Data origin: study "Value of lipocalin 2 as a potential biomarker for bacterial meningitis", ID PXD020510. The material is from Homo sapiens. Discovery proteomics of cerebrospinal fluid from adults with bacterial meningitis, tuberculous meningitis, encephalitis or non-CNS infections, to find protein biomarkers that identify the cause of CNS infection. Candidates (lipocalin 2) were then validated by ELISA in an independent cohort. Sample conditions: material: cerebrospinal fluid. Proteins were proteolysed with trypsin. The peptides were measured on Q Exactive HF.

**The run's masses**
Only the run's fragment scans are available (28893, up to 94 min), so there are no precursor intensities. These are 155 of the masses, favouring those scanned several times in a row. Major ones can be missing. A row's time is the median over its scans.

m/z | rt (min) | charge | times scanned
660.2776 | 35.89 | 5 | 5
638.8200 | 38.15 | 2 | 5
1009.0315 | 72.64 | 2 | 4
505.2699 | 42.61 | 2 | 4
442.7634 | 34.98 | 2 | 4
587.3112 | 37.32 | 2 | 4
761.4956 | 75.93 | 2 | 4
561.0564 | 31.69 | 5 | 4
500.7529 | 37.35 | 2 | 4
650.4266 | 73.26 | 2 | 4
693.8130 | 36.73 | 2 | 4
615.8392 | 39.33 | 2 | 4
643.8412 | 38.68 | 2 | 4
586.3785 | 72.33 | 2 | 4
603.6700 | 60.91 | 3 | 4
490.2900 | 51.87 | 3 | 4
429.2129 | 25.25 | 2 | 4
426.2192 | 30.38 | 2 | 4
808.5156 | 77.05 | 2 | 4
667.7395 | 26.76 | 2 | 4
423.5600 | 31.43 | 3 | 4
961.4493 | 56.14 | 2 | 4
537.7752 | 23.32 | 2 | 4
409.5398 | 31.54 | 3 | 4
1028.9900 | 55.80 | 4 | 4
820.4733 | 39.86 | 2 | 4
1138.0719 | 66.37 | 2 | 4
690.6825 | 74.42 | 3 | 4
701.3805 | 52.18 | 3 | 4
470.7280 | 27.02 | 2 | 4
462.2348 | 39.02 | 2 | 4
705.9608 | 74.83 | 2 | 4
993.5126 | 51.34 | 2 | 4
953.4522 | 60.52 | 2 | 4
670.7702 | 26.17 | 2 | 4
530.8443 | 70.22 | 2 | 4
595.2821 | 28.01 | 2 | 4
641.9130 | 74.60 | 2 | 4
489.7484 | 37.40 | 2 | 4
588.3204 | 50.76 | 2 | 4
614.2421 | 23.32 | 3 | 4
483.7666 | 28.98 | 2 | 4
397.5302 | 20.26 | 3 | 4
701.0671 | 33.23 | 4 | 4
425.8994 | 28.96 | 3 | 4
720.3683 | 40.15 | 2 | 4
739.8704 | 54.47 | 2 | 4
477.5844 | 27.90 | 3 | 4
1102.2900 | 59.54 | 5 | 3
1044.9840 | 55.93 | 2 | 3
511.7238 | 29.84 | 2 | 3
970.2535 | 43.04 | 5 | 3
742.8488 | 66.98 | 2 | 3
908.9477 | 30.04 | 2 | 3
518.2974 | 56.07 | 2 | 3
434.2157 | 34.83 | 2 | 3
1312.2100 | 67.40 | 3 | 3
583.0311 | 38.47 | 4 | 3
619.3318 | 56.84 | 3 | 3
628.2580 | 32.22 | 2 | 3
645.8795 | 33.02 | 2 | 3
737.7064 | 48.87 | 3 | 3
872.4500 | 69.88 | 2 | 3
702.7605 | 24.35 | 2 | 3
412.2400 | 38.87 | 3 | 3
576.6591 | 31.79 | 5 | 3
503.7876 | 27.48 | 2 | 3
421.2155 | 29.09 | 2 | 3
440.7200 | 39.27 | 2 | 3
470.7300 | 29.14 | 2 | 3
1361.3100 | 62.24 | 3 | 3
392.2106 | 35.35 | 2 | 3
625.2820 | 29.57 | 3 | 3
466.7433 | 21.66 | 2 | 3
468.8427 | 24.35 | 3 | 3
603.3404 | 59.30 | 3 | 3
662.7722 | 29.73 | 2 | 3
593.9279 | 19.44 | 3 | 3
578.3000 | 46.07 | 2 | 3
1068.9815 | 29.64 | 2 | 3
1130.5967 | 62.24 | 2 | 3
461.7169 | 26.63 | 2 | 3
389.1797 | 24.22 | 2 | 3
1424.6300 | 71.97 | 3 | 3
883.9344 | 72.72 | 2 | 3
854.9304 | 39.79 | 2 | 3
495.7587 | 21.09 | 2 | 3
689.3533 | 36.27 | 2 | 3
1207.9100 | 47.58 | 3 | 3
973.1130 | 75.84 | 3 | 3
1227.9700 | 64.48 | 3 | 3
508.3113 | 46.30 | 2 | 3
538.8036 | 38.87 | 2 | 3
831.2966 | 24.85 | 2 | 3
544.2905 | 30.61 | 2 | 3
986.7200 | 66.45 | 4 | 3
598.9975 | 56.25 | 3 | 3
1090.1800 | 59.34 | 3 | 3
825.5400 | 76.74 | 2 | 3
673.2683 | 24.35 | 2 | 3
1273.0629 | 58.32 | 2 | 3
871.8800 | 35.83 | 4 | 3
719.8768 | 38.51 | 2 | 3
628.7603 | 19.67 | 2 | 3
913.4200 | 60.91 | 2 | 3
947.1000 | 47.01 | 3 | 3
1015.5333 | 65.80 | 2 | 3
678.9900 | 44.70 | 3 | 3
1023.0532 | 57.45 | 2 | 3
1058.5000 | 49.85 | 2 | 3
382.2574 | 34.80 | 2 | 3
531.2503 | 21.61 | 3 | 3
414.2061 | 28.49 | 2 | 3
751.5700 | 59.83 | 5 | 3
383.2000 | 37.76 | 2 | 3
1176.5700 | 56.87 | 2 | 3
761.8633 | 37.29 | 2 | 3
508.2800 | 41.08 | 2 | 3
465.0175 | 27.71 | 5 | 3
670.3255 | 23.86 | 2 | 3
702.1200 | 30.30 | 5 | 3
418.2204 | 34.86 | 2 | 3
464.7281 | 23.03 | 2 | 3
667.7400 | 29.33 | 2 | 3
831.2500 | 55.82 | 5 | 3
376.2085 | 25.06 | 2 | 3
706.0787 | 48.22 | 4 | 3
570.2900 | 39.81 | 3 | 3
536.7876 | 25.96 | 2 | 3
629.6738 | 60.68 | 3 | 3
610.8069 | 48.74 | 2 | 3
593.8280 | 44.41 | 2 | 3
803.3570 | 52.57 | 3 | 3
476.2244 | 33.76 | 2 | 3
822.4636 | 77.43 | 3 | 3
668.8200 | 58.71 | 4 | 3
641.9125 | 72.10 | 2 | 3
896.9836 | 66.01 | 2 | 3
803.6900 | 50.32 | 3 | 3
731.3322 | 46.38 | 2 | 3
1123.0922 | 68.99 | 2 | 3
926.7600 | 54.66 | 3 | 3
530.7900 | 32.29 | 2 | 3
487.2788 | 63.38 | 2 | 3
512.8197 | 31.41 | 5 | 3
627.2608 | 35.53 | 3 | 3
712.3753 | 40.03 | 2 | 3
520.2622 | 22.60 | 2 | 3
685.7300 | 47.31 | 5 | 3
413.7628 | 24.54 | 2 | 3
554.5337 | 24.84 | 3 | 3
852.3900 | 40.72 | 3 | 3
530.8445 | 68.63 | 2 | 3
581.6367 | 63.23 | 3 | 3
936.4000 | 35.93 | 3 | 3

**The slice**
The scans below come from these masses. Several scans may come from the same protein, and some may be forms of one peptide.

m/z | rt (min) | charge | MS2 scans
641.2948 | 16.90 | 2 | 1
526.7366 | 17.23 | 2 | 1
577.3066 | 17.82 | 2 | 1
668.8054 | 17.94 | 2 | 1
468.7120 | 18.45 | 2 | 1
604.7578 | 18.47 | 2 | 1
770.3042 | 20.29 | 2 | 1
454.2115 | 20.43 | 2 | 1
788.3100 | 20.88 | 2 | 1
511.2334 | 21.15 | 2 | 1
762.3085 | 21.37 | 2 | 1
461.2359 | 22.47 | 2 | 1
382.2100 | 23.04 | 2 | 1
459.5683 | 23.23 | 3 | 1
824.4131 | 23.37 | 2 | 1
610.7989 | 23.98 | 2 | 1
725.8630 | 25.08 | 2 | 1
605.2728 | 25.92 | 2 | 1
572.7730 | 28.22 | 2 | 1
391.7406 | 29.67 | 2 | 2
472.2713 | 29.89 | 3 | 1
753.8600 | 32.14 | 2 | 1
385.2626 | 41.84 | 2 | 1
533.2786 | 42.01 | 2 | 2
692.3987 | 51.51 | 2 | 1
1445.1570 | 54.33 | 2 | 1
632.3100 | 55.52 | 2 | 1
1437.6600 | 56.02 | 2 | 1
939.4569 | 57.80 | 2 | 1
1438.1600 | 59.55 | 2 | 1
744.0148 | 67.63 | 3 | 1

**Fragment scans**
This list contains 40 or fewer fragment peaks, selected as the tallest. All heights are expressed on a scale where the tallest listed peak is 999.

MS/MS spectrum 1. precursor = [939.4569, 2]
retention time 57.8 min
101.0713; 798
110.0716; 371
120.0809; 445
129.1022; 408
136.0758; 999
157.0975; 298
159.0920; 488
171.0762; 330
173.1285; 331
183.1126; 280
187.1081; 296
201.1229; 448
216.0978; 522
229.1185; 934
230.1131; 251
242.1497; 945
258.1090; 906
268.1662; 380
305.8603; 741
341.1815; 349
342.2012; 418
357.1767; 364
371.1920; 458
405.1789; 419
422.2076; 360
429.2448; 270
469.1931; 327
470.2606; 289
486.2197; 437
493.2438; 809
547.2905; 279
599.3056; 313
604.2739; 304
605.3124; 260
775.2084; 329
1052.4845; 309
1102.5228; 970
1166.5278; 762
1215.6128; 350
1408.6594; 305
Annotation:
422.2076  y3+
493.2438  y4+
1052.4845  y8+
1166.5278  y9+
1408.6594  y11+
229.1185  b2+
342.2012  b3+
470.2606  b4+
599.3056  b5+
129.1022  y1-H2O+
405.1789  y3-NH3+
429.2448  y4-CH4SO+
604.2739  y5-NH3+
1102.5228  y9-CH4SO+
1215.6128  y10-CH4SO+
201.1229  a2+
357.1767  internal DLQ
371.1920  internal LQE
486.2197  internal DLQE
101.0713  Imm-Q
159.0920  Imm-W
Possible peptides: {"LDLQEINNW(diox)VQAQM(ox)K": "85%"}
Source protein: Pigment epithelium-derived factor (SERPINF1, P36955)

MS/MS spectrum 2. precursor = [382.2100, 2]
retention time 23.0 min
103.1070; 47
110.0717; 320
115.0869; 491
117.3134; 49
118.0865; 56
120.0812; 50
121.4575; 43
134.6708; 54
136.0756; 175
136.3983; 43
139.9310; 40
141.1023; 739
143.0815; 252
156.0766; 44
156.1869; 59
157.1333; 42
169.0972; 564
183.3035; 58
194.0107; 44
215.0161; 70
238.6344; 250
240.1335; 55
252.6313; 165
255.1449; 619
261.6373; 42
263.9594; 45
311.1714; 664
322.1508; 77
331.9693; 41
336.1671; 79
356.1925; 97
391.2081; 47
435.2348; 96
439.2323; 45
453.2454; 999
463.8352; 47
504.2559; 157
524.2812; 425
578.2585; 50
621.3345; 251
Annotation:
118.0865  y1+
255.1449  y2+
356.1925  y3+
453.2454  y4+
524.2812  y5+
621.3345  y6+
143.0815  b2+
240.1335  b3+
311.1714  b4+
435.2348  y4-H2O+
115.0869  a2+
141.1023  internal AP-CO
169.0972  internal AP
336.1671  internal PTH
504.2559  internal PAPTH
110.0717  Imm-H
Possible peptides: {"AAPAPTHV": "99%"}
Source protein: Neurosecretory protein VGF (VGF, O15240)

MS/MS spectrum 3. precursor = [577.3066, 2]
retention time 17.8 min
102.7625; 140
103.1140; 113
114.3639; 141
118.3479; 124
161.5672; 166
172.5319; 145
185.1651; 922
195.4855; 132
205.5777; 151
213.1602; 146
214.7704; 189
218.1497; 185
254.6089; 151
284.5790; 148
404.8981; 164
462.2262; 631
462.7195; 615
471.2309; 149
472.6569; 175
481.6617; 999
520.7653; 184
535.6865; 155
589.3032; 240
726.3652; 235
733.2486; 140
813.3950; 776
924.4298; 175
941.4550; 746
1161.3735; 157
Annotation:
589.3032  y5+
726.3652  y6+
813.3950  y7+
941.4550  y8+
471.2309  y8++
520.7653  y9++
213.1602  b2+
924.4298  y8-NH3+
462.2262  y8-H2O++
462.7195  y8-NH3++
185.1651  a2+
Possible peptides: {"IVQSHQQTGR": "99%"}
Source protein: Isoform 3 of Complement C1q tumor necrosis factor-related protein 3 (C1QTNF3, Q9BXJ4-3)

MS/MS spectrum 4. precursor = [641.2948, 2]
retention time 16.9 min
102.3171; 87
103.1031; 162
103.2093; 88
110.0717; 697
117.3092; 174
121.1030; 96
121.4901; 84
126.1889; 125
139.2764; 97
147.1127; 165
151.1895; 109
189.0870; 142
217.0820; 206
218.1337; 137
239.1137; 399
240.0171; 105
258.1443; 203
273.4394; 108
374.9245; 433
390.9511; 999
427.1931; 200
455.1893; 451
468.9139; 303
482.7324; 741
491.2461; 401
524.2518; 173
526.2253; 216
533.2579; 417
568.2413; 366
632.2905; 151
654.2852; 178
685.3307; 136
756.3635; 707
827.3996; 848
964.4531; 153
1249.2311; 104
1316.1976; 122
Annotation:
147.1127  y1+
491.2461  y4+
685.3307  y6+
756.3635  y7+
827.3996  y8+
964.4531  y9+
482.7324  y9++
533.2579  y10++
217.0820  b2+
455.1893  b4+
526.2253  b5+
654.2852  b7+
568.2413  b11++
258.1443  y2-H2O+
524.2518  y10-H2O++
189.0870  a2+
427.1931  a4+
632.2905  prec-H2O++
239.1137  internal TH
110.0717  Imm-H
Possible peptides: {"SETHAAGHSQEK": "99%"}
Source protein: Secretogranin-1 (CHGB, P05060)

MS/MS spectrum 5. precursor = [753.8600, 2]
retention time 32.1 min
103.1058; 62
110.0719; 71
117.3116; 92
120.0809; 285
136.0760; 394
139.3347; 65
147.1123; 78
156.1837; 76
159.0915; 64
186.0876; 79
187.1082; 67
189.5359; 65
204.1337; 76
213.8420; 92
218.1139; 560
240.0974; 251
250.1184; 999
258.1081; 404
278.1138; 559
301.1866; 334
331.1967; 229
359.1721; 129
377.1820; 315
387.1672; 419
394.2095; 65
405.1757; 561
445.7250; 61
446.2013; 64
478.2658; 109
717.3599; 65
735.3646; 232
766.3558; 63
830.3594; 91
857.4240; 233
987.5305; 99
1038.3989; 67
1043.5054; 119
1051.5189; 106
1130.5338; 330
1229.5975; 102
Annotation:
147.1123  y1+
204.1337  y2+
301.1866  y3+
857.4240  y7+
1043.5054  y8+
1130.5338  y9+
1229.5975  y10+
278.1138  b2+
377.1820  b3+
187.1082  y2-NH3+
359.1721  b3-H2O+
446.2013  b4-H2O+
250.1184  a2+
110.0719  Imm-H
136.0760  Imm-Y
159.0915  Imm-W
Possible peptides: {"NYVSWYQQHPGK": "99%"}
Source protein: Immunoglobulin lambda variable 2-8 (IGLV2-8, P01709) (or a close relative)

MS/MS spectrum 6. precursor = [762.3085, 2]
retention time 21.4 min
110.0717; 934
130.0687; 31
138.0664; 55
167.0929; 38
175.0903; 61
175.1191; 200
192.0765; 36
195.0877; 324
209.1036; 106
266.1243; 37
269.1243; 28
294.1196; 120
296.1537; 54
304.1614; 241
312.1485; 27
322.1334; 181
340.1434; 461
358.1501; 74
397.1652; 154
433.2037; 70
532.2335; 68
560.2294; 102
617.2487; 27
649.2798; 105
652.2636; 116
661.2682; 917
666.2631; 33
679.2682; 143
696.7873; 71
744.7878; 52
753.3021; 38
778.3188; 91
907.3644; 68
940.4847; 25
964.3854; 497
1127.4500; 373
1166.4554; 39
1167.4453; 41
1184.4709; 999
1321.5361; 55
Annotation:
175.1191  y1+
304.1614  y2+
433.2037  y3+
649.2798  y5+
778.3188  y6+
907.3644  y7+
964.3854  y8+
1127.4500  y9+
1184.4709  y10+
1321.5361  y11+
661.2682  y11++
696.7873  y12++
340.1434  b3+
397.1652  b4+
560.2294  b5+
617.2487  b6+
1166.4554  y10-H2O+
1167.4453  y10-NH3+
652.2636  y11-H2O++
322.1334  b3-H2O+
175.0903  a2+
312.1485  a3+
532.2335  a5+
753.3021  prec-H2O++
167.0929  internal HG-CO
195.0877  internal HG
209.1036  internal AH
266.1243  internal AHG
358.1501  internal HGY
110.0717  Imm-H
Possible peptides: {"MAHGYGEESEEER": "99%"}
Source protein: Secretogranin-1 (CHGB, P05060)

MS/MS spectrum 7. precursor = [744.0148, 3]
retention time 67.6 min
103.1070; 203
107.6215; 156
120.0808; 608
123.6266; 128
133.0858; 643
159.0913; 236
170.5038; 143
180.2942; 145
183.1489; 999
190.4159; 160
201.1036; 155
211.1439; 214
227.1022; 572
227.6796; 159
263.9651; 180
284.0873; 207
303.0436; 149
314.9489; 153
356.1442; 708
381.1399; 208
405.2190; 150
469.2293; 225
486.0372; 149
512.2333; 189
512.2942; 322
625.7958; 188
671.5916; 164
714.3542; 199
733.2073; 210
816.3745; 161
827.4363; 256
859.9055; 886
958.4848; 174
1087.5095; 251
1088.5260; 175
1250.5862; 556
Annotation:
512.2942  y4+
714.3542  y6+
827.4363  y7+
958.4848  y8+
1250.5862  y10+
625.7958  y10++
859.9055  y14++
512.2333  b5+
405.2190  y7-H2O++
284.0873  b3-H2O+
381.1399  b4-H2O+
356.1442  internal PEE
469.2293  internal IPEE
Possible peptides: {"EGDPIPEELYEMLSDHSIR": "90%"}
Source protein: Platelet-derived growth factor subunit B (PDGFB, P01127)

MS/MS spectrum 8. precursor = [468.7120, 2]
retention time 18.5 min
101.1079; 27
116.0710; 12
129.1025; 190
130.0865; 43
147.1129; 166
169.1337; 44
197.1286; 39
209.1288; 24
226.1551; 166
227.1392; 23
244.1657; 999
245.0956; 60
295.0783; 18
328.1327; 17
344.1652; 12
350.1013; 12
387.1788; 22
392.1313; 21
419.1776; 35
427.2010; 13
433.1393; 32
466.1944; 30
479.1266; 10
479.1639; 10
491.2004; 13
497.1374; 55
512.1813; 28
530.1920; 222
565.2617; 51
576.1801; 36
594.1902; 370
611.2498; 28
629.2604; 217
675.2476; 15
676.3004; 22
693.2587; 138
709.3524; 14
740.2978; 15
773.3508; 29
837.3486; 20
Annotation:
147.1129  y1+
244.1657  y2+
740.2978  y6+
837.3486  y7+
419.1776  y7++
197.1286  b2+
344.1652  b3+
491.2004  b4+
693.2587  b6+
129.1025  y1-H2O+
130.0865  y1-NH3+
226.1551  y2-H2O+
227.1392  y2-NH3+
676.3004  y6-CH4SO+
773.3508  y7-CH4SO+
387.1788  y7-CH4SO++
427.2010  b4-CH4SO+
629.2604  b6-CH4SO+
675.2476  b6-H2O+
169.1337  a2+
245.0956  internal PM(ox)
295.0783  internal M(ox)M(ox)
350.1013  internal M(ox)SD
392.1313  internal PM(ox)M(ox)
479.1639  internal PM(ox)M(ox)S
497.1374  internal M(ox)M(ox)SD
594.1902  internal PM(ox)M(ox)SD
101.1079  Imm-K
Possible peptides: {"VPM(ox)M(ox)SDPK": "99%"}
Source protein: Pigment epithelium-derived factor (SERPINF1, P36955)

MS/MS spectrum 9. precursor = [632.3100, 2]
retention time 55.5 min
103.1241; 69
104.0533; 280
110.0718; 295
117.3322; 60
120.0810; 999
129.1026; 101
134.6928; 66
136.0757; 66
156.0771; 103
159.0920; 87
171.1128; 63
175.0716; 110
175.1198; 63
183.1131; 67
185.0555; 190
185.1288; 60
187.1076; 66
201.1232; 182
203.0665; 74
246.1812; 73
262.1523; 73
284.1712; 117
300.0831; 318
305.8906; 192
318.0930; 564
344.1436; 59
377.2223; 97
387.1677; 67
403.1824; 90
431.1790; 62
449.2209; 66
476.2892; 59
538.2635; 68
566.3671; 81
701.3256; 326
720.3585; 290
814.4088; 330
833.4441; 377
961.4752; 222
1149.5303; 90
Annotation:
246.1812  y2+
377.2223  y3+
476.2892  y4+
720.3585  y6+
833.4441  y7+
203.0665  b2+
318.0930  b3+
431.1790  b4+
129.1026  y1-H2O+
185.0555  b2-H2O+
300.0831  b3-H2O+
175.0716  a2+
403.1824  a4+
344.1436  internal EDV
104.0533  Imm-M
Possible peptides: {"DSDIIEDVMVK": "99%"}
Source protein: Endonuclease domain-containing 1 protein (ENDOD1, O94919)

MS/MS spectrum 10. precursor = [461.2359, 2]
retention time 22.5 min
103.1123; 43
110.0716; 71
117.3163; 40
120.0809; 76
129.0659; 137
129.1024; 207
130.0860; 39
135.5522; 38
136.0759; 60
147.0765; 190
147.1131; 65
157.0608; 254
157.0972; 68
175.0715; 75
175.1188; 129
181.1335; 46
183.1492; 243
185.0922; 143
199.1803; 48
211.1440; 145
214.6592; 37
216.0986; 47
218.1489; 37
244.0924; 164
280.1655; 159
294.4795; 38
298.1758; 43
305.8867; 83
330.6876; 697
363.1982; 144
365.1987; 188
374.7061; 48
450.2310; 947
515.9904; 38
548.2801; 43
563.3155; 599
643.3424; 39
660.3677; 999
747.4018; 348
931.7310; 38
Annotation:
175.1188  y1+
363.1982  y3+
450.2310  y4+
563.3155  y5+
660.3677  y6+
330.6876  y6++
747.4018  y7+
175.0715  b2+
643.3424  y6-NH3+
365.1987  y7-H2O++
157.0608  b2-H2O+
244.0924  b3-H2O+
147.0765  a2+
157.0972  internal SP-CO
183.1492  internal PL-CO
185.0922  internal SP
211.1440  internal PL
280.1655  internal SPL-H2O
298.1758  internal SPL
Possible peptides: {"SSSPLSSTR": "99%"}
Source protein: Endonuclease domain-containing 1 protein (ENDOD1, O94919)

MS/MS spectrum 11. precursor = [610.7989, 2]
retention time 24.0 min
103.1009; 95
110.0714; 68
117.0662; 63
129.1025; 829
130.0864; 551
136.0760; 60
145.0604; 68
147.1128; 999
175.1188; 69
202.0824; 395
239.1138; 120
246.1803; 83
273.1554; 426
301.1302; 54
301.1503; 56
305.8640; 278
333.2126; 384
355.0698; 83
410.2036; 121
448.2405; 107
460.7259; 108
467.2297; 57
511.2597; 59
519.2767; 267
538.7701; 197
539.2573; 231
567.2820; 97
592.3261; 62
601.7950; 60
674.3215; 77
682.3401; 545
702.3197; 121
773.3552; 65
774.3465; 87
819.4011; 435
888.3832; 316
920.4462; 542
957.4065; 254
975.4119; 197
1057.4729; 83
Annotation:
147.1128  y1+
246.1803  y2+
333.2126  y3+
448.2405  y4+
519.2767  y5+
682.3401  y6+
819.4011  y7+
410.2036  y7++
920.4462  y8+
460.7259  y8++
538.7701  y9++
145.0604  b2+
702.3197  b6+
773.3552  b7+
888.3832  b8+
975.4119  b9+
129.1025  y1-H2O+
130.0864  y1-NH3+
957.4065  b9-H2O+
1057.4729  b10-NH3+
117.0662  a2+
601.7950  prec-H2O++
239.1138  internal TH
301.1302  internal HY
110.0714  Imm-H
136.0760  Imm-Y
Possible peptides: {"GSRTHYADSVK": "99%"}
Source protein: Probable non-functional immunoglobulin heavy variable 3-35 (IGHV3-35, A0A0C4DH35)

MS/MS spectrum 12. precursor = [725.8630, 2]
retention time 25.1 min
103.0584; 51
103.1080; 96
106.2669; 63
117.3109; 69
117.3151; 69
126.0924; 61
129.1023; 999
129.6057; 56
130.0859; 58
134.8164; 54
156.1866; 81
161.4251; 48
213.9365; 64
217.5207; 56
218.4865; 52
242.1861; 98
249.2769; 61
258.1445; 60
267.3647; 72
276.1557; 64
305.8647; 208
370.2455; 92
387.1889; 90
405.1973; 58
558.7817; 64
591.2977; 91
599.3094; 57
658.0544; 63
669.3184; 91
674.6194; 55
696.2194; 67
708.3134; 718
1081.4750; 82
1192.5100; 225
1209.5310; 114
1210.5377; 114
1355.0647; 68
Annotation:
276.1557  y2+
405.1973  y3+
591.2977  y5+
1081.4750  y9+
1209.5310  y10+
669.3184  y11++
242.1861  b2+
370.2455  b3+
599.3094  b5+
129.1023  y1-H2O+
130.0859  y1-NH3+
258.1445  y2-H2O+
387.1889  y3-H2O+
1192.5100  y10-NH3+
1210.5377  y10+ isotope
Possible peptides: {"LKQNDFNSVEEK": "99%"}
Source protein: Complement component C7 (C7, P10643)

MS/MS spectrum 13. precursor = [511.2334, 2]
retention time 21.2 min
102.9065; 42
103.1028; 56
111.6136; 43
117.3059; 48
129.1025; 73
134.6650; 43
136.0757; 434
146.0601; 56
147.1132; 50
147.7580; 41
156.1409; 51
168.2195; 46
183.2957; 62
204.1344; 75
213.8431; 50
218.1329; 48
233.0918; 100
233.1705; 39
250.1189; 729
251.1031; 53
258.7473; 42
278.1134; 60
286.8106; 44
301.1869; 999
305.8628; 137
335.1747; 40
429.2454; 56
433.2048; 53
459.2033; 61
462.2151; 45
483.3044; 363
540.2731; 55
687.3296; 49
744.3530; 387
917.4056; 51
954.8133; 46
Annotation:
147.1132  y1+
204.1344  y2+
301.1869  y3+
429.2454  y5+
687.3296  y7+
744.3530  y8+
278.1134  b2+
129.1025  y1-H2O+
540.2731  y6-H2O+
250.1189  a2+
136.0757  Imm-Y
Possible peptides: {"NYGEEGAPGK": "99%"}
Source protein: Secretogranin-1 (CHGB, P05060)

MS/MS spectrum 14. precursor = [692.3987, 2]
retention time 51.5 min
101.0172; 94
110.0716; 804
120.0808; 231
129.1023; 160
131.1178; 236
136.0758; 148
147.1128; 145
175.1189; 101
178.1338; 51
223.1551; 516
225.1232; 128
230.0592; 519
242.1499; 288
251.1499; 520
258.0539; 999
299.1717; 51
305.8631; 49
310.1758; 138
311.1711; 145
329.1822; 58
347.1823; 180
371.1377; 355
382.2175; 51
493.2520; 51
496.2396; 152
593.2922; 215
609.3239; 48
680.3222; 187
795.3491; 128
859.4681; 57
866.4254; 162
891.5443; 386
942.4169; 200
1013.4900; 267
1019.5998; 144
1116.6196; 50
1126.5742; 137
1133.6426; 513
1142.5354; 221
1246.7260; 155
Annotation:
175.1189  y1+
891.5443  y7+
1019.5998  y8+
1133.6426  y9+
1246.7260  y10+
251.1499  b2+
493.2520  b4+
1116.6196  y9-NH3+
347.1823  b3-H2O+
223.1551  a2+
110.0716  Imm-H
120.0808  Imm-F
Possible peptides: {"HLNQPFIFVLR": "99%"}
Source protein: Pigment epithelium-derived factor (SERPINF1, P36955)

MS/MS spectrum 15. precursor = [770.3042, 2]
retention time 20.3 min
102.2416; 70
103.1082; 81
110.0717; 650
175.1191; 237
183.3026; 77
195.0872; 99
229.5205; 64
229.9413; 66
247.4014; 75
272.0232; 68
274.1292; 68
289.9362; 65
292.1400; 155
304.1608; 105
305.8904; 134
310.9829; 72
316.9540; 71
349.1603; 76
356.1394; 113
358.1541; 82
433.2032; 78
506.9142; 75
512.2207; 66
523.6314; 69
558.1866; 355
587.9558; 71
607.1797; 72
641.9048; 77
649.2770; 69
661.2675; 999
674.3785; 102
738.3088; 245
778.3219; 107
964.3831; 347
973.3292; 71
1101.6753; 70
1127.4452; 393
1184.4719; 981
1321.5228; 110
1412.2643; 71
Against scan 6, this peptide measures about 15.99 Da heavier. Recurring here: that scan's y3+, y5+, y6+, y8+, y9+, y10+, y11+ and y11++. Shifted by that mass: that scan's b3+ to 356.1394.
Annotation:
175.1191  y1+
304.1608  y2+
433.2032  y3+
649.2770  y5+
778.3219  y6+
964.3831  y8+
1127.4452  y9+
1184.4719  y10+
1321.5228  y11+
661.2675  y11++
356.1394  b3+
292.1400  b3-CH4SO+
349.1603  b4-CH4SO+
512.2207  b5-CH4SO+
738.3088  prec-CH4SO++
195.0872  internal HG
110.0717  Imm-H
Possible peptides: {"M(ox)AHGYGEESEEER": "99%"}
Source protein: Secretogranin-1 (CHGB, P05060)

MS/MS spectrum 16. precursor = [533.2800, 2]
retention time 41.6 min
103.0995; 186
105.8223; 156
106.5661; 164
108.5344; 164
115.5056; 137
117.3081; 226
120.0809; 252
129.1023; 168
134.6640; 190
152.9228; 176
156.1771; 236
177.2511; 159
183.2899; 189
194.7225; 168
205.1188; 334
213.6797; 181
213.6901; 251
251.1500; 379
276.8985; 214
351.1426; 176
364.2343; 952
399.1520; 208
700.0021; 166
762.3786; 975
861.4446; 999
Annotation:
205.1188  y2+
251.1500  b2+
364.2343  b3+
762.3786  b7+
861.4446  b8+
399.1520  internal PADD
Possible peptides: {"LHLPADDVVS": "75%"}
Source protein: Neurosecretory protein VGF (VGF, O15240), if the peptide is right

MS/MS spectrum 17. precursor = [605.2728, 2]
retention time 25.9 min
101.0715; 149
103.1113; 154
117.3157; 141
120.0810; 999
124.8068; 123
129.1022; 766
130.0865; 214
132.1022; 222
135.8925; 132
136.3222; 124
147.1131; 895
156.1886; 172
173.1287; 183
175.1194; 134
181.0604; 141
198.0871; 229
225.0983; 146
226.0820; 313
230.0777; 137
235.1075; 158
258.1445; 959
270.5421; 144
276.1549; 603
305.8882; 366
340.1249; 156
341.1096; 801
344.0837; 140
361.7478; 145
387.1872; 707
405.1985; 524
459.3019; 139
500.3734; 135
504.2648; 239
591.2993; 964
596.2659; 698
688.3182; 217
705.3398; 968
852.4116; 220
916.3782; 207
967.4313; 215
Relative to scan 12, the neutral mass is about 241.18 Da lighter. Shared peaks include that scan's y2+, y3+ and y5+.
Annotation:
147.1131  y1+
276.1549  y2+
405.1985  y3+
504.2648  y4+
591.2993  y5+
705.3398  y6+
852.4116  y7+
967.4313  y8+
129.1022  y1-H2O+
130.0865  y1-NH3+
258.1445  y2-H2O+
387.1872  y3-H2O+
688.3182  y6-NH3+
225.0983  b2-H2O+
226.0820  b2-NH3+
340.1249  b3-H2O+
341.1096  b3-NH3+
916.3782  b8-H2O+
101.0715  a1+
596.2659  prec-H2O++
230.0777  internal ND
120.0810  Imm-F
Possible peptides: {"QNDFNSVEEK": "99%"}
Source protein: Complement component C7 (C7, P10643)

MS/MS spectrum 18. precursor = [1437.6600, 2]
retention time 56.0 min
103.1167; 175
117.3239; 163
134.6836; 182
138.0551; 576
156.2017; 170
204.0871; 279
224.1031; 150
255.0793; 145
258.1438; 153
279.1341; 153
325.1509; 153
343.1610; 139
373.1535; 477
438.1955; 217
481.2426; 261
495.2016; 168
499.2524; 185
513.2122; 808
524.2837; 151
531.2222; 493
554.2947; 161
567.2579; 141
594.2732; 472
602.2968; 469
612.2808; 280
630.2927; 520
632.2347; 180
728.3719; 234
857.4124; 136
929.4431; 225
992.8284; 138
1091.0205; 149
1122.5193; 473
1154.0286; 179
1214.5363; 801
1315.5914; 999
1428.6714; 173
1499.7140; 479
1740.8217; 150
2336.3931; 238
Annotation:
524.2837  y4+
728.3719  y6+
857.4124  y7+
1214.5363  y11+
1315.5914  y12+
1428.6714  y13+
1499.7140  y14+
1122.5193  y21++
373.1535  b4+
531.2222  b6+
630.2927  b7+
513.2122  b6-H2O+
612.2808  b7-H2O+
602.2968  a7+
258.1438  internal SAV
343.1610  internal PSSA
632.2347  internal PGDSM(ox)Q
Possible peptides: {"MGPSSAVPGDSM(ox)QLAITGGNEEGFFTTR isolated at M+1": "60%", "MGPSSAVP(ox)GDSMQLAITGGNEEGFFTTR isolated at M+1": "30%"}
Positional isomers that this scan does not fully resolve.
Source protein: Isoform C of Fibulin-1 (FBLN1, P23142-4)

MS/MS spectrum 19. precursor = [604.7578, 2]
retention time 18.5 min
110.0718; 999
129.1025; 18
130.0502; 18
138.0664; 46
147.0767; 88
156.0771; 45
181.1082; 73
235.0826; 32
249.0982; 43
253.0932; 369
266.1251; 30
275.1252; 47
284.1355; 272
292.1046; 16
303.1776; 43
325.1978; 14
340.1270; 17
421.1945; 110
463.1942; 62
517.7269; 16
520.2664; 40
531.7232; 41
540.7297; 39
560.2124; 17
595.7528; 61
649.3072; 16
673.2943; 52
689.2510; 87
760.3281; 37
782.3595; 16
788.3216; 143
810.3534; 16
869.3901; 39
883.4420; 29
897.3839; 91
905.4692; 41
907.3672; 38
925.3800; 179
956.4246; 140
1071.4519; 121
Annotation:
147.0767  y1+
284.1355  y2+
421.1945  y3+
520.2664  y4+
649.3072  y5+
869.3901  y7+
956.4246  y8+
1071.4519  y9+
253.0932  b2+
340.1270  b3+
560.2124  b5+
689.2510  b6+
788.3216  b7+
925.3800  b8+
463.1942  b8++
531.7232  b9++
130.0502  y1-NH3+
266.1251  y2-H2O+
235.0826  b2-H2O+
907.3672  b8-H2O+
760.3281  a7+
897.3839  a8+
595.7528  prec-H2O++
275.1252  internal HH
110.0718  Imm-H
Possible peptides: {"HDSGYEVHHQ": "99%"}
Source protein: Amyloid-beta precursor protein (APP, P05067)

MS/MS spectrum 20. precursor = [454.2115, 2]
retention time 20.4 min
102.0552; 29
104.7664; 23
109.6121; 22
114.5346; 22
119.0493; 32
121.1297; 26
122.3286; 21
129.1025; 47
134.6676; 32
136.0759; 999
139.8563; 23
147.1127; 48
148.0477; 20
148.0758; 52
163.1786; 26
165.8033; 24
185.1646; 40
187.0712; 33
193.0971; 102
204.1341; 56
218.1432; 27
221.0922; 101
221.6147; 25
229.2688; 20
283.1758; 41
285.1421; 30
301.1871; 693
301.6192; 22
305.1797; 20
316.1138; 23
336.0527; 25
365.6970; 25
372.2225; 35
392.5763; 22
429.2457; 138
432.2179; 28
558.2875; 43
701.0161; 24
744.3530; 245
Compared with scan 13, the neutral mass is about 114.04 Da lighter. The peaks in common include scan 13's y1+, y2+, y3+, y5+ and y8+.
Annotation:
147.1127  y1+
204.1341  y2+
301.1871  y3+
372.2225  y4+
429.2457  y5+
558.2875  y6+
744.3530  y8+
221.0922  b2+
129.1025  y1-H2O+
283.1758  y3-H2O+
193.0971  a2+
187.0712  internal GE
316.1138  internal GEE
102.0552  Imm-E
136.0759  Imm-Y
Possible peptides: {"YGEEGAPGK": "99%"}
Source protein: Secretogranin-1 (CHGB, P05060)

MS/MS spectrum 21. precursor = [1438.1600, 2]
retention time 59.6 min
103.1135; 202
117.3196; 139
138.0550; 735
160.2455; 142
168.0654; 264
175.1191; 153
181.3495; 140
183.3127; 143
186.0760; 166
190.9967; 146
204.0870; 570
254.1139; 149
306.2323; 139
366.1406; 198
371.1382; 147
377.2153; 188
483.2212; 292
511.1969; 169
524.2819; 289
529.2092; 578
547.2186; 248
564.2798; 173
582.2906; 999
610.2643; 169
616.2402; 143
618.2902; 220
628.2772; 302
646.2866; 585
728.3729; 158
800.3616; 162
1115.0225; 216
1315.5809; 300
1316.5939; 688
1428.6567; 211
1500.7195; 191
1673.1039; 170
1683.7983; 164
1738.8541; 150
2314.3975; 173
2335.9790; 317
Annotation:
175.1191  y1+
377.2153  y3+
524.2819  y4+
728.3729  y6+
547.2186  b6+
646.2866  b7+
800.3616  b9+
371.1382  b4-H2O+
483.2212  b6-CH4SO+
529.2092  b6-H2O+
582.2906  b7-CH4SO+
628.2772  b7-H2O+
618.2902  a7+
1428.6567  prec-H2O++
616.2402  internal PGDSMQ
Possible peptides: {"M(ox)GPSSAVPGDSMQLAITGGN(deam)EEGFFTTR isolated at M+1": "50%", "M(ox)GPSSAVPGDSMQLAITGGNEEGFFTTR isolated at M+2": "35%", "M(ox)GPSSAVPGDSMQ(deam)LAITGGNEEGFFTTR isolated at M+1": "5%"}
The extra dalton could be deamidation or an isotope peak.
Source protein: Isoform C of Fibulin-1 (FBLN1, P23142-4)

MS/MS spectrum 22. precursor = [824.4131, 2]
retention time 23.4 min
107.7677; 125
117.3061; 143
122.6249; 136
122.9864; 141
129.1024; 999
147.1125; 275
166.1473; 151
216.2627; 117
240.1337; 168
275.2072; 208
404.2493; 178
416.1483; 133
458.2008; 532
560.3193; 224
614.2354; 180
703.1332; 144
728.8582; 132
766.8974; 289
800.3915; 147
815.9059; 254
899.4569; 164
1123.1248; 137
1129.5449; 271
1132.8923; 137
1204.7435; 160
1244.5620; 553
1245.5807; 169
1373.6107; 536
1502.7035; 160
Annotation:
147.1125  y1+
275.2072  y2+
404.2493  y3+
766.8974  y13++
458.2008  b4+
899.4569  b8+
1129.5449  b10+
1244.5620  b11+
1373.6107  b12+
129.1024  y1-H2O+
Possible peptides: {"DRADQTVLTEDEKK": "99%"}
Source protein: Secretogranin-1 (CHGB, P05060)

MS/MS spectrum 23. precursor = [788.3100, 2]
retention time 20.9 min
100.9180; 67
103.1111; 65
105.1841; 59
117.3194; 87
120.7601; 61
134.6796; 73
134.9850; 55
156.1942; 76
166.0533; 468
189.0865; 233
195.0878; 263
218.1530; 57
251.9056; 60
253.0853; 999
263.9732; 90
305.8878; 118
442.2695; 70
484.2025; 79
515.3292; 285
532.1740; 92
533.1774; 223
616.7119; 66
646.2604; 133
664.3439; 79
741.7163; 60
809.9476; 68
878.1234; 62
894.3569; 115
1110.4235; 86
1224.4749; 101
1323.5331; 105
Annotation:
166.0533  y1+
253.0853  y2+
195.0878  b2+
894.3569  b8+
1110.4235  b10+
1224.4749  b11+
1323.5331  b12+
189.0865  y2-CH4SO+
484.2025  internal PQEE
Possible peptides: {"GHPQEESEESNVSM(ox)": "85%"}
Source protein: Secretogranin-1 (CHGB, P05060)

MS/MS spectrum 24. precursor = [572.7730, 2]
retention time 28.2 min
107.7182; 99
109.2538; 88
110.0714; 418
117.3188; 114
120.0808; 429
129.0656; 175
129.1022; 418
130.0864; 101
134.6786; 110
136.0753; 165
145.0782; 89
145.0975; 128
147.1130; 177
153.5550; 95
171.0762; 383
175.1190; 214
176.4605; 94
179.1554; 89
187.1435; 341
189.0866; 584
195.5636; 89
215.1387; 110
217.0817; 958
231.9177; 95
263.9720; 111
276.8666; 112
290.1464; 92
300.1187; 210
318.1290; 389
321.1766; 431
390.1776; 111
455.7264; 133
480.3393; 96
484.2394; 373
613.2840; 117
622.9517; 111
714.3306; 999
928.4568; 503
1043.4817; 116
Annotation:
147.1130  y1+
321.1766  y3+
484.2394  y4+
613.2840  y5+
714.3306  y6+
928.4568  y8+
1043.4817  y9+
217.0817  b2+
318.1290  b3+
129.1022  y1-H2O+
130.0864  y1-NH3+
455.7264  y8-H2O++
300.1187  b3-H2O+
189.0866  a2+
187.1435  internal TL-CO
215.1387  internal TL
136.0753  Imm-Y
Possible peptides: {"TDTLTEYSSK": "99%"}
Source protein: Adhesion G protein-coupled receptor L3 (ADGRL3, Q9HAR2)

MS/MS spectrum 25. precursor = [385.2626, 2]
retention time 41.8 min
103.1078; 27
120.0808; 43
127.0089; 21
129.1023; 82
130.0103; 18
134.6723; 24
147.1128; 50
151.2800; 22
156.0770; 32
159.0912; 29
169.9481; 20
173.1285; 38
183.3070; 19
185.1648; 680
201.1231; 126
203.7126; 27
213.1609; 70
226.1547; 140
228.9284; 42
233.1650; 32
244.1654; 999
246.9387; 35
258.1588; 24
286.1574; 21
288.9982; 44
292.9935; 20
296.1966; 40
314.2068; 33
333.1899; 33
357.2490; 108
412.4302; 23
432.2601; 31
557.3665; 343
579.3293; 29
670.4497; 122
Annotation:
147.1128  y1+
244.1654  y2+
357.2490  y3+
557.3665  y5+
670.4497  y6+
213.1609  b2+
129.1023  y1-H2O+
226.1547  y2-H2O+
185.1648  a2+
173.1285  internal IS-CO
201.1231  internal IS
296.1966  internal ISL-H2O
314.2068  internal ISL
Possible peptides: {"VISLLPK": "98%"}
Source protein: Phosphatidylethanolamine-binding protein 4 (PEBP4, Q96S96)

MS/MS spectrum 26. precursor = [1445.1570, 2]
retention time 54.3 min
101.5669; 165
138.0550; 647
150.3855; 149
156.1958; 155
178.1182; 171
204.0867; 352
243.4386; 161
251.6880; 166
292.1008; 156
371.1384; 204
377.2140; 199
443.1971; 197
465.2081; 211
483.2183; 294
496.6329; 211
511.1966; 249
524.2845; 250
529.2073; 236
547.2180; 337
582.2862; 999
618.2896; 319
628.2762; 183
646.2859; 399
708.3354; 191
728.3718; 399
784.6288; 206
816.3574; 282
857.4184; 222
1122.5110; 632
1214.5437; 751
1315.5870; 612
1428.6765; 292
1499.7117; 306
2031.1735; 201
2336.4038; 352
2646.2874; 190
Annotation:
377.2140  y3+
524.2845  y4+
728.3718  y6+
857.4184  y7+
1214.5437  y11+
1315.5870  y12+
1428.6765  y13+
1499.7117  y14+
1122.5110  y21++
547.2180  b6+
646.2859  b7+
371.1384  b4-H2O+
483.2183  b6-CH4SO+
529.2073  b6-H2O+
582.2862  b7-CH4SO+
628.2762  b7-H2O+
618.2896  a7+
Possible peptides: {"M(ox)GPSSAVPGDSM(ox)QLAITGGNEEGFFTTR": "90%"}
Source protein: Isoform C of Fibulin-1 (FBLN1, P23142-4)

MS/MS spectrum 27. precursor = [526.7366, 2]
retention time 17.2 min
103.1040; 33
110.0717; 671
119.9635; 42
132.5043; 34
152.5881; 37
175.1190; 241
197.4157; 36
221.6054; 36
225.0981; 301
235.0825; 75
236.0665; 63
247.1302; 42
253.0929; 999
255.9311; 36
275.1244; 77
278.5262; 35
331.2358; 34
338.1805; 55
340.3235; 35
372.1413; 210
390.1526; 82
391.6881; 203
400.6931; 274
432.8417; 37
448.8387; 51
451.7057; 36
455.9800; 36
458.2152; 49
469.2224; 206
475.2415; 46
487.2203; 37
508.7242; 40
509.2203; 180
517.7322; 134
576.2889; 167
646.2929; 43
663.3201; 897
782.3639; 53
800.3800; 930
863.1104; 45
Annotation:
175.1190  y1+
338.1805  y2+
475.2415  y3+
576.2889  y4+
663.3201  y5+
800.3800  y6+
400.6931  y6++
469.2224  y7++
253.0929  b2+
390.1526  b3+
458.2152  y3-NH3+
646.2929  y5-NH3+
782.3639  y6-H2O+
391.6881  y6-H2O++
235.0825  b2-H2O+
372.1413  b3-H2O+
225.0981  a2+
517.7322  prec-H2O++
247.1302  internal HH-CO
275.1244  internal HH
110.0717  Imm-H
Possible peptides: {"DHHSTHYR": "99%"}
Source protein: Secretogranin-1 (CHGB, P05060)

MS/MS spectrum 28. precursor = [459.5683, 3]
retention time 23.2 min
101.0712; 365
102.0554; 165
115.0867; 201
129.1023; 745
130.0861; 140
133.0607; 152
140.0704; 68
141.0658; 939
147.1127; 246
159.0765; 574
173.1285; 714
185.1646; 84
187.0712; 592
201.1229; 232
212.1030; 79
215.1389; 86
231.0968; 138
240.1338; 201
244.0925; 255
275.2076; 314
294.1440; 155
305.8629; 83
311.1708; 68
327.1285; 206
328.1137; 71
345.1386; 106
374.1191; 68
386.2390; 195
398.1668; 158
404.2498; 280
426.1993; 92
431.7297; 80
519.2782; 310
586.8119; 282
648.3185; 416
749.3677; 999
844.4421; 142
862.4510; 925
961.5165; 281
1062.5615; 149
Compared with scan 22, this peptide measures about 271.13 Da lighter. Recurring here: scan 22's y1+, y2+ and y3+. Moved by the same mass: scan 22's b4+ to 187.0712 (b2+ here).
Annotation:
147.1127  y1+
275.2076  y2+
404.2498  y3+
519.2782  y4+
648.3185  y5+
749.3677  y6+
862.4510  y7+
431.7297  y7++
961.5165  y8+
1062.5615  y9+
187.0712  b2+
129.1023  y1-H2O+
130.0861  y1-NH3+
386.2390  y3-H2O+
844.4421  y7-H2O+
586.8119  y10-H2O++
398.1668  b4-H2O+
159.0765  a2+
173.1285  internal TV-CO
201.1229  internal TV
215.1389  internal LT
231.0968  internal TE
244.0925  internal DQ
327.1285  internal DQT-H2O
345.1386  internal DQT
374.1191  internal EDE
101.0712  Imm-Q
102.0554  Imm-E
Possible peptides: {"ADQTVLTEDEKK": "99%"}
Source protein: Secretogranin-1 (CHGB, P05060)

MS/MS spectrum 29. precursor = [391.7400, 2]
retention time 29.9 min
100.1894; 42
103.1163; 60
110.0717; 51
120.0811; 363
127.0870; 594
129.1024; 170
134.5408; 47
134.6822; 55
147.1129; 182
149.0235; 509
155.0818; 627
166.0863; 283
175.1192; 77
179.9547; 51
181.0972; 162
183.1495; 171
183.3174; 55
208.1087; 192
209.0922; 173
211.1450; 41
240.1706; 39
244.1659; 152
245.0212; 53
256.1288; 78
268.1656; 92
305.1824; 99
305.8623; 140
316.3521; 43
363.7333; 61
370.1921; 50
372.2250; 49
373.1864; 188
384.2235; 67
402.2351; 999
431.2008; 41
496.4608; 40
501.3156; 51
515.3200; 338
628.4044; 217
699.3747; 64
Annotation:
147.1129  y1+
305.1824  y3+
402.2351  y4+
515.3200  y5+
628.4044  y6+
155.0818  b2+
268.1656  b3+
129.1024  y1-H2O+
384.2235  y4-H2O+
127.0870  a2+
240.1706  a3+
183.1495  internal PI-CO
211.1450  internal PI
256.1288  internal PGT
Possible peptides: {"GPILPGTK": "90%"}
Source protein: Proline-rich acidic protein 1 (PRAP1, Q96NZ9)

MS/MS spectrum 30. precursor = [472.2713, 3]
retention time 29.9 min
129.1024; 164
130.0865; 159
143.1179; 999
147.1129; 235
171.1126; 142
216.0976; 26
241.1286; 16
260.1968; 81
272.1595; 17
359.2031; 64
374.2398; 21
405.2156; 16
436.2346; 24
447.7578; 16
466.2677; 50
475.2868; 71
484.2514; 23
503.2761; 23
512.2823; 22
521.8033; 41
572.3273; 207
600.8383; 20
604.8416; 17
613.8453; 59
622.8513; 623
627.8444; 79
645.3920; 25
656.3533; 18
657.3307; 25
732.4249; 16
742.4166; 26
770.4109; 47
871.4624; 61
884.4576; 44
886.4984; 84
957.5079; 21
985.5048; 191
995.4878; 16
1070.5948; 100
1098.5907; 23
Annotation:
147.1129  y1+
260.1968  y2+
374.2398  y3+
475.2868  y4+
645.3920  y6+
732.4249  y7+
886.4984  y9+
521.8033  y10++
572.3273  y11++
622.8513  y12++
171.1126  b2+
272.1595  b3+
770.4109  b8+
129.1024  y1-H2O+
130.0865  y1-NH3+
613.8453  y12-H2O++
512.2823  b5-NH3+
405.2156  b9-H2O++
143.1179  a2+
742.4166  a8+
466.2677  prec-H2O+++
216.0976  internal TN
359.2031  internal TTR
Possible peptides: {"GLTTRPGSGLTNIK": "99%"}
Source protein: Amyloid-beta precursor protein (APP, P05067)

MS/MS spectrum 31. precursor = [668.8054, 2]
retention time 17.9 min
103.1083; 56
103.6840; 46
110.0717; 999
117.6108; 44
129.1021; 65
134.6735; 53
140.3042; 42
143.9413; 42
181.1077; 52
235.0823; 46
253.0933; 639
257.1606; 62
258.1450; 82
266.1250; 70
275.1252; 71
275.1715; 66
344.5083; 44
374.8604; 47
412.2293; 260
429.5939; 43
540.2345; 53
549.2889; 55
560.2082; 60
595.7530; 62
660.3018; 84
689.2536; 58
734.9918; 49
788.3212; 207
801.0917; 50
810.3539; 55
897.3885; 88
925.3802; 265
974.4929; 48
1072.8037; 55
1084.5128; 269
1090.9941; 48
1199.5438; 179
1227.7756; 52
Against scan 19, the neutral mass is about 128.10 Da heavier. Recurring here: that scan's b2+, b5+, b6+, b7+ and b8+. Shifted by that mass: scan 19's y1+ to 275.1715 (y2+ here), y2+ to 412.2293 (y3+ here), y3+ to 549.2889 (y4+ here), y8+ to 1084.5128 (y9+ here), y9+ to 1199.5438 (y10+ here).
Annotation:
275.1715  y2+
412.2293  y3+
549.2889  y4+
1084.5128  y9+
1199.5438  y10+
253.0933  b2+
560.2082  b5+
689.2536  b6+
788.3212  b7+
925.3802  b8+
595.7530  b10++
129.1021  y1-H2O+
257.1606  y2-H2O+
258.1450  y2-NH3+
235.0823  b2-H2O+
897.3885  a8+
266.1250  internal HQ
275.1252  internal HH
110.0717  Imm-H
Possible peptides: {"HDSGYEVHHQK": "99%"}
Source protein: Amyloid-beta precursor protein (APP, P05067)

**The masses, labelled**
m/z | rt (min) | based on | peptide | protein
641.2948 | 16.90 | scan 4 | SETHAAGHSQEK | CHGB
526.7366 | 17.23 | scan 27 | DHHSTHYR | CHGB
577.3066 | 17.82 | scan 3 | IVQSHQQTGR | C1QTNF3
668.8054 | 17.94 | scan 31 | HDSGYEVHHQK | APP
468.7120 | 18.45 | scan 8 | VPM(ox)M(ox)SDPK | SERPINF1
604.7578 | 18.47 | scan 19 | HDSGYEVHHQ | APP
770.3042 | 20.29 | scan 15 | M(ox)AHGYGEESEEER | CHGB
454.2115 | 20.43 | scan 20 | YGEEGAPGK | CHGB
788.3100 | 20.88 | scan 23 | GHPQEESEESNVSM(ox) | CHGB
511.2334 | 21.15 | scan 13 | NYGEEGAPGK | CHGB
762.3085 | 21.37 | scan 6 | MAHGYGEESEEER | CHGB
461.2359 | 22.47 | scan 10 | SSSPLSSTR | ENDOD1
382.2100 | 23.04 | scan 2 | AAPAPTHV | VGF
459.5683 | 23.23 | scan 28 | ADQTVLTEDEKK | CHGB
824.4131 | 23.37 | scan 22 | DRADQTVLTEDEKK | CHGB
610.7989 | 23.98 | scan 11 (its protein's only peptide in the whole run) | GSRTHYADSVK | IGHV3-35 (rests on one peptide)
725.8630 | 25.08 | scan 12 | LKQNDFNSVEEK | C7
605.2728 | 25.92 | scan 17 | QNDFNSVEEK | C7
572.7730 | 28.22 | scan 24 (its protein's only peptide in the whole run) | TDTLTEYSSK | ADGRL3 (rests on one peptide)
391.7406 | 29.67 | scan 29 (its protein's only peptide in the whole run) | GPILPGTK | PRAP1 (rests on one peptide)
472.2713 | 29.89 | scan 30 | GLTTRPGSGLTNIK | APP
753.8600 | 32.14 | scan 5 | NYVSWYQQHPGK | IGLV2-8 (or a close relative)
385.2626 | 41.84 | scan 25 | VISLLPK | PEBP4
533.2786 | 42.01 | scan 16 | LHLPADDVVS (uncertain) | VGF, if the peptide is right
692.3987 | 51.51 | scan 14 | HLNQPFIFVLR | SERPINF1
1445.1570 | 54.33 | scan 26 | M(ox)GPSSAVPGDSM(ox)QLAITGGNEEGFFTTR | FBLN1
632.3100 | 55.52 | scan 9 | DSDIIEDVMVK | ENDOD1
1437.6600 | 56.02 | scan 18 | MGPSSAVPGDSM(ox)QLAITGGNEEGFFTTR isolated at M+1 (site uncertain) | FBLN1
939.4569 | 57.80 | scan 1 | LDLQEINNW(diox)VQAQM(ox)K | SERPINF1
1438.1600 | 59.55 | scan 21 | M(ox)GPSSAVPGDSMQLAITGGN(deam)EEGFFTTR isolated at M+1 (uncertain) | FBLN1
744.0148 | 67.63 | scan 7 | EGDPIPEELYEMLSDHSIR | PDGFB

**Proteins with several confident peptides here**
- Scans 1, 8 and 14: 3 peptides of Pigment epithelium-derived factor (SERPINF1, P36955). These scans cover residues 175-189, 241-248 and 389-399 of its 418 residues.
- Scans 4, 6, 13, 15, 20, 22, 23, 27 and 28: 8 peptides of Secretogranin-1 (CHGB, P05060). These scans cover residues 217-228, 305-318, 326-333, 397-409, 473-482 and 641-654 of its 677 residues.
- Scans 9 and 10: 2 peptides of Endonuclease domain-containing 1 protein (ENDOD1, O94919). These scans cover residues 242-252 and 301-309 of its 500 residues.
- Scans 12 and 17: 2 peptides of Complement component C7 (C7, P10643). These scans cover residues 324-335 of its 843 residues.
- Scans 19, 30 and 31: 3 peptides of Amyloid-beta precursor protein (APP, P05067). These scans cover residues 649-662 and 677-687 of its 770 residues.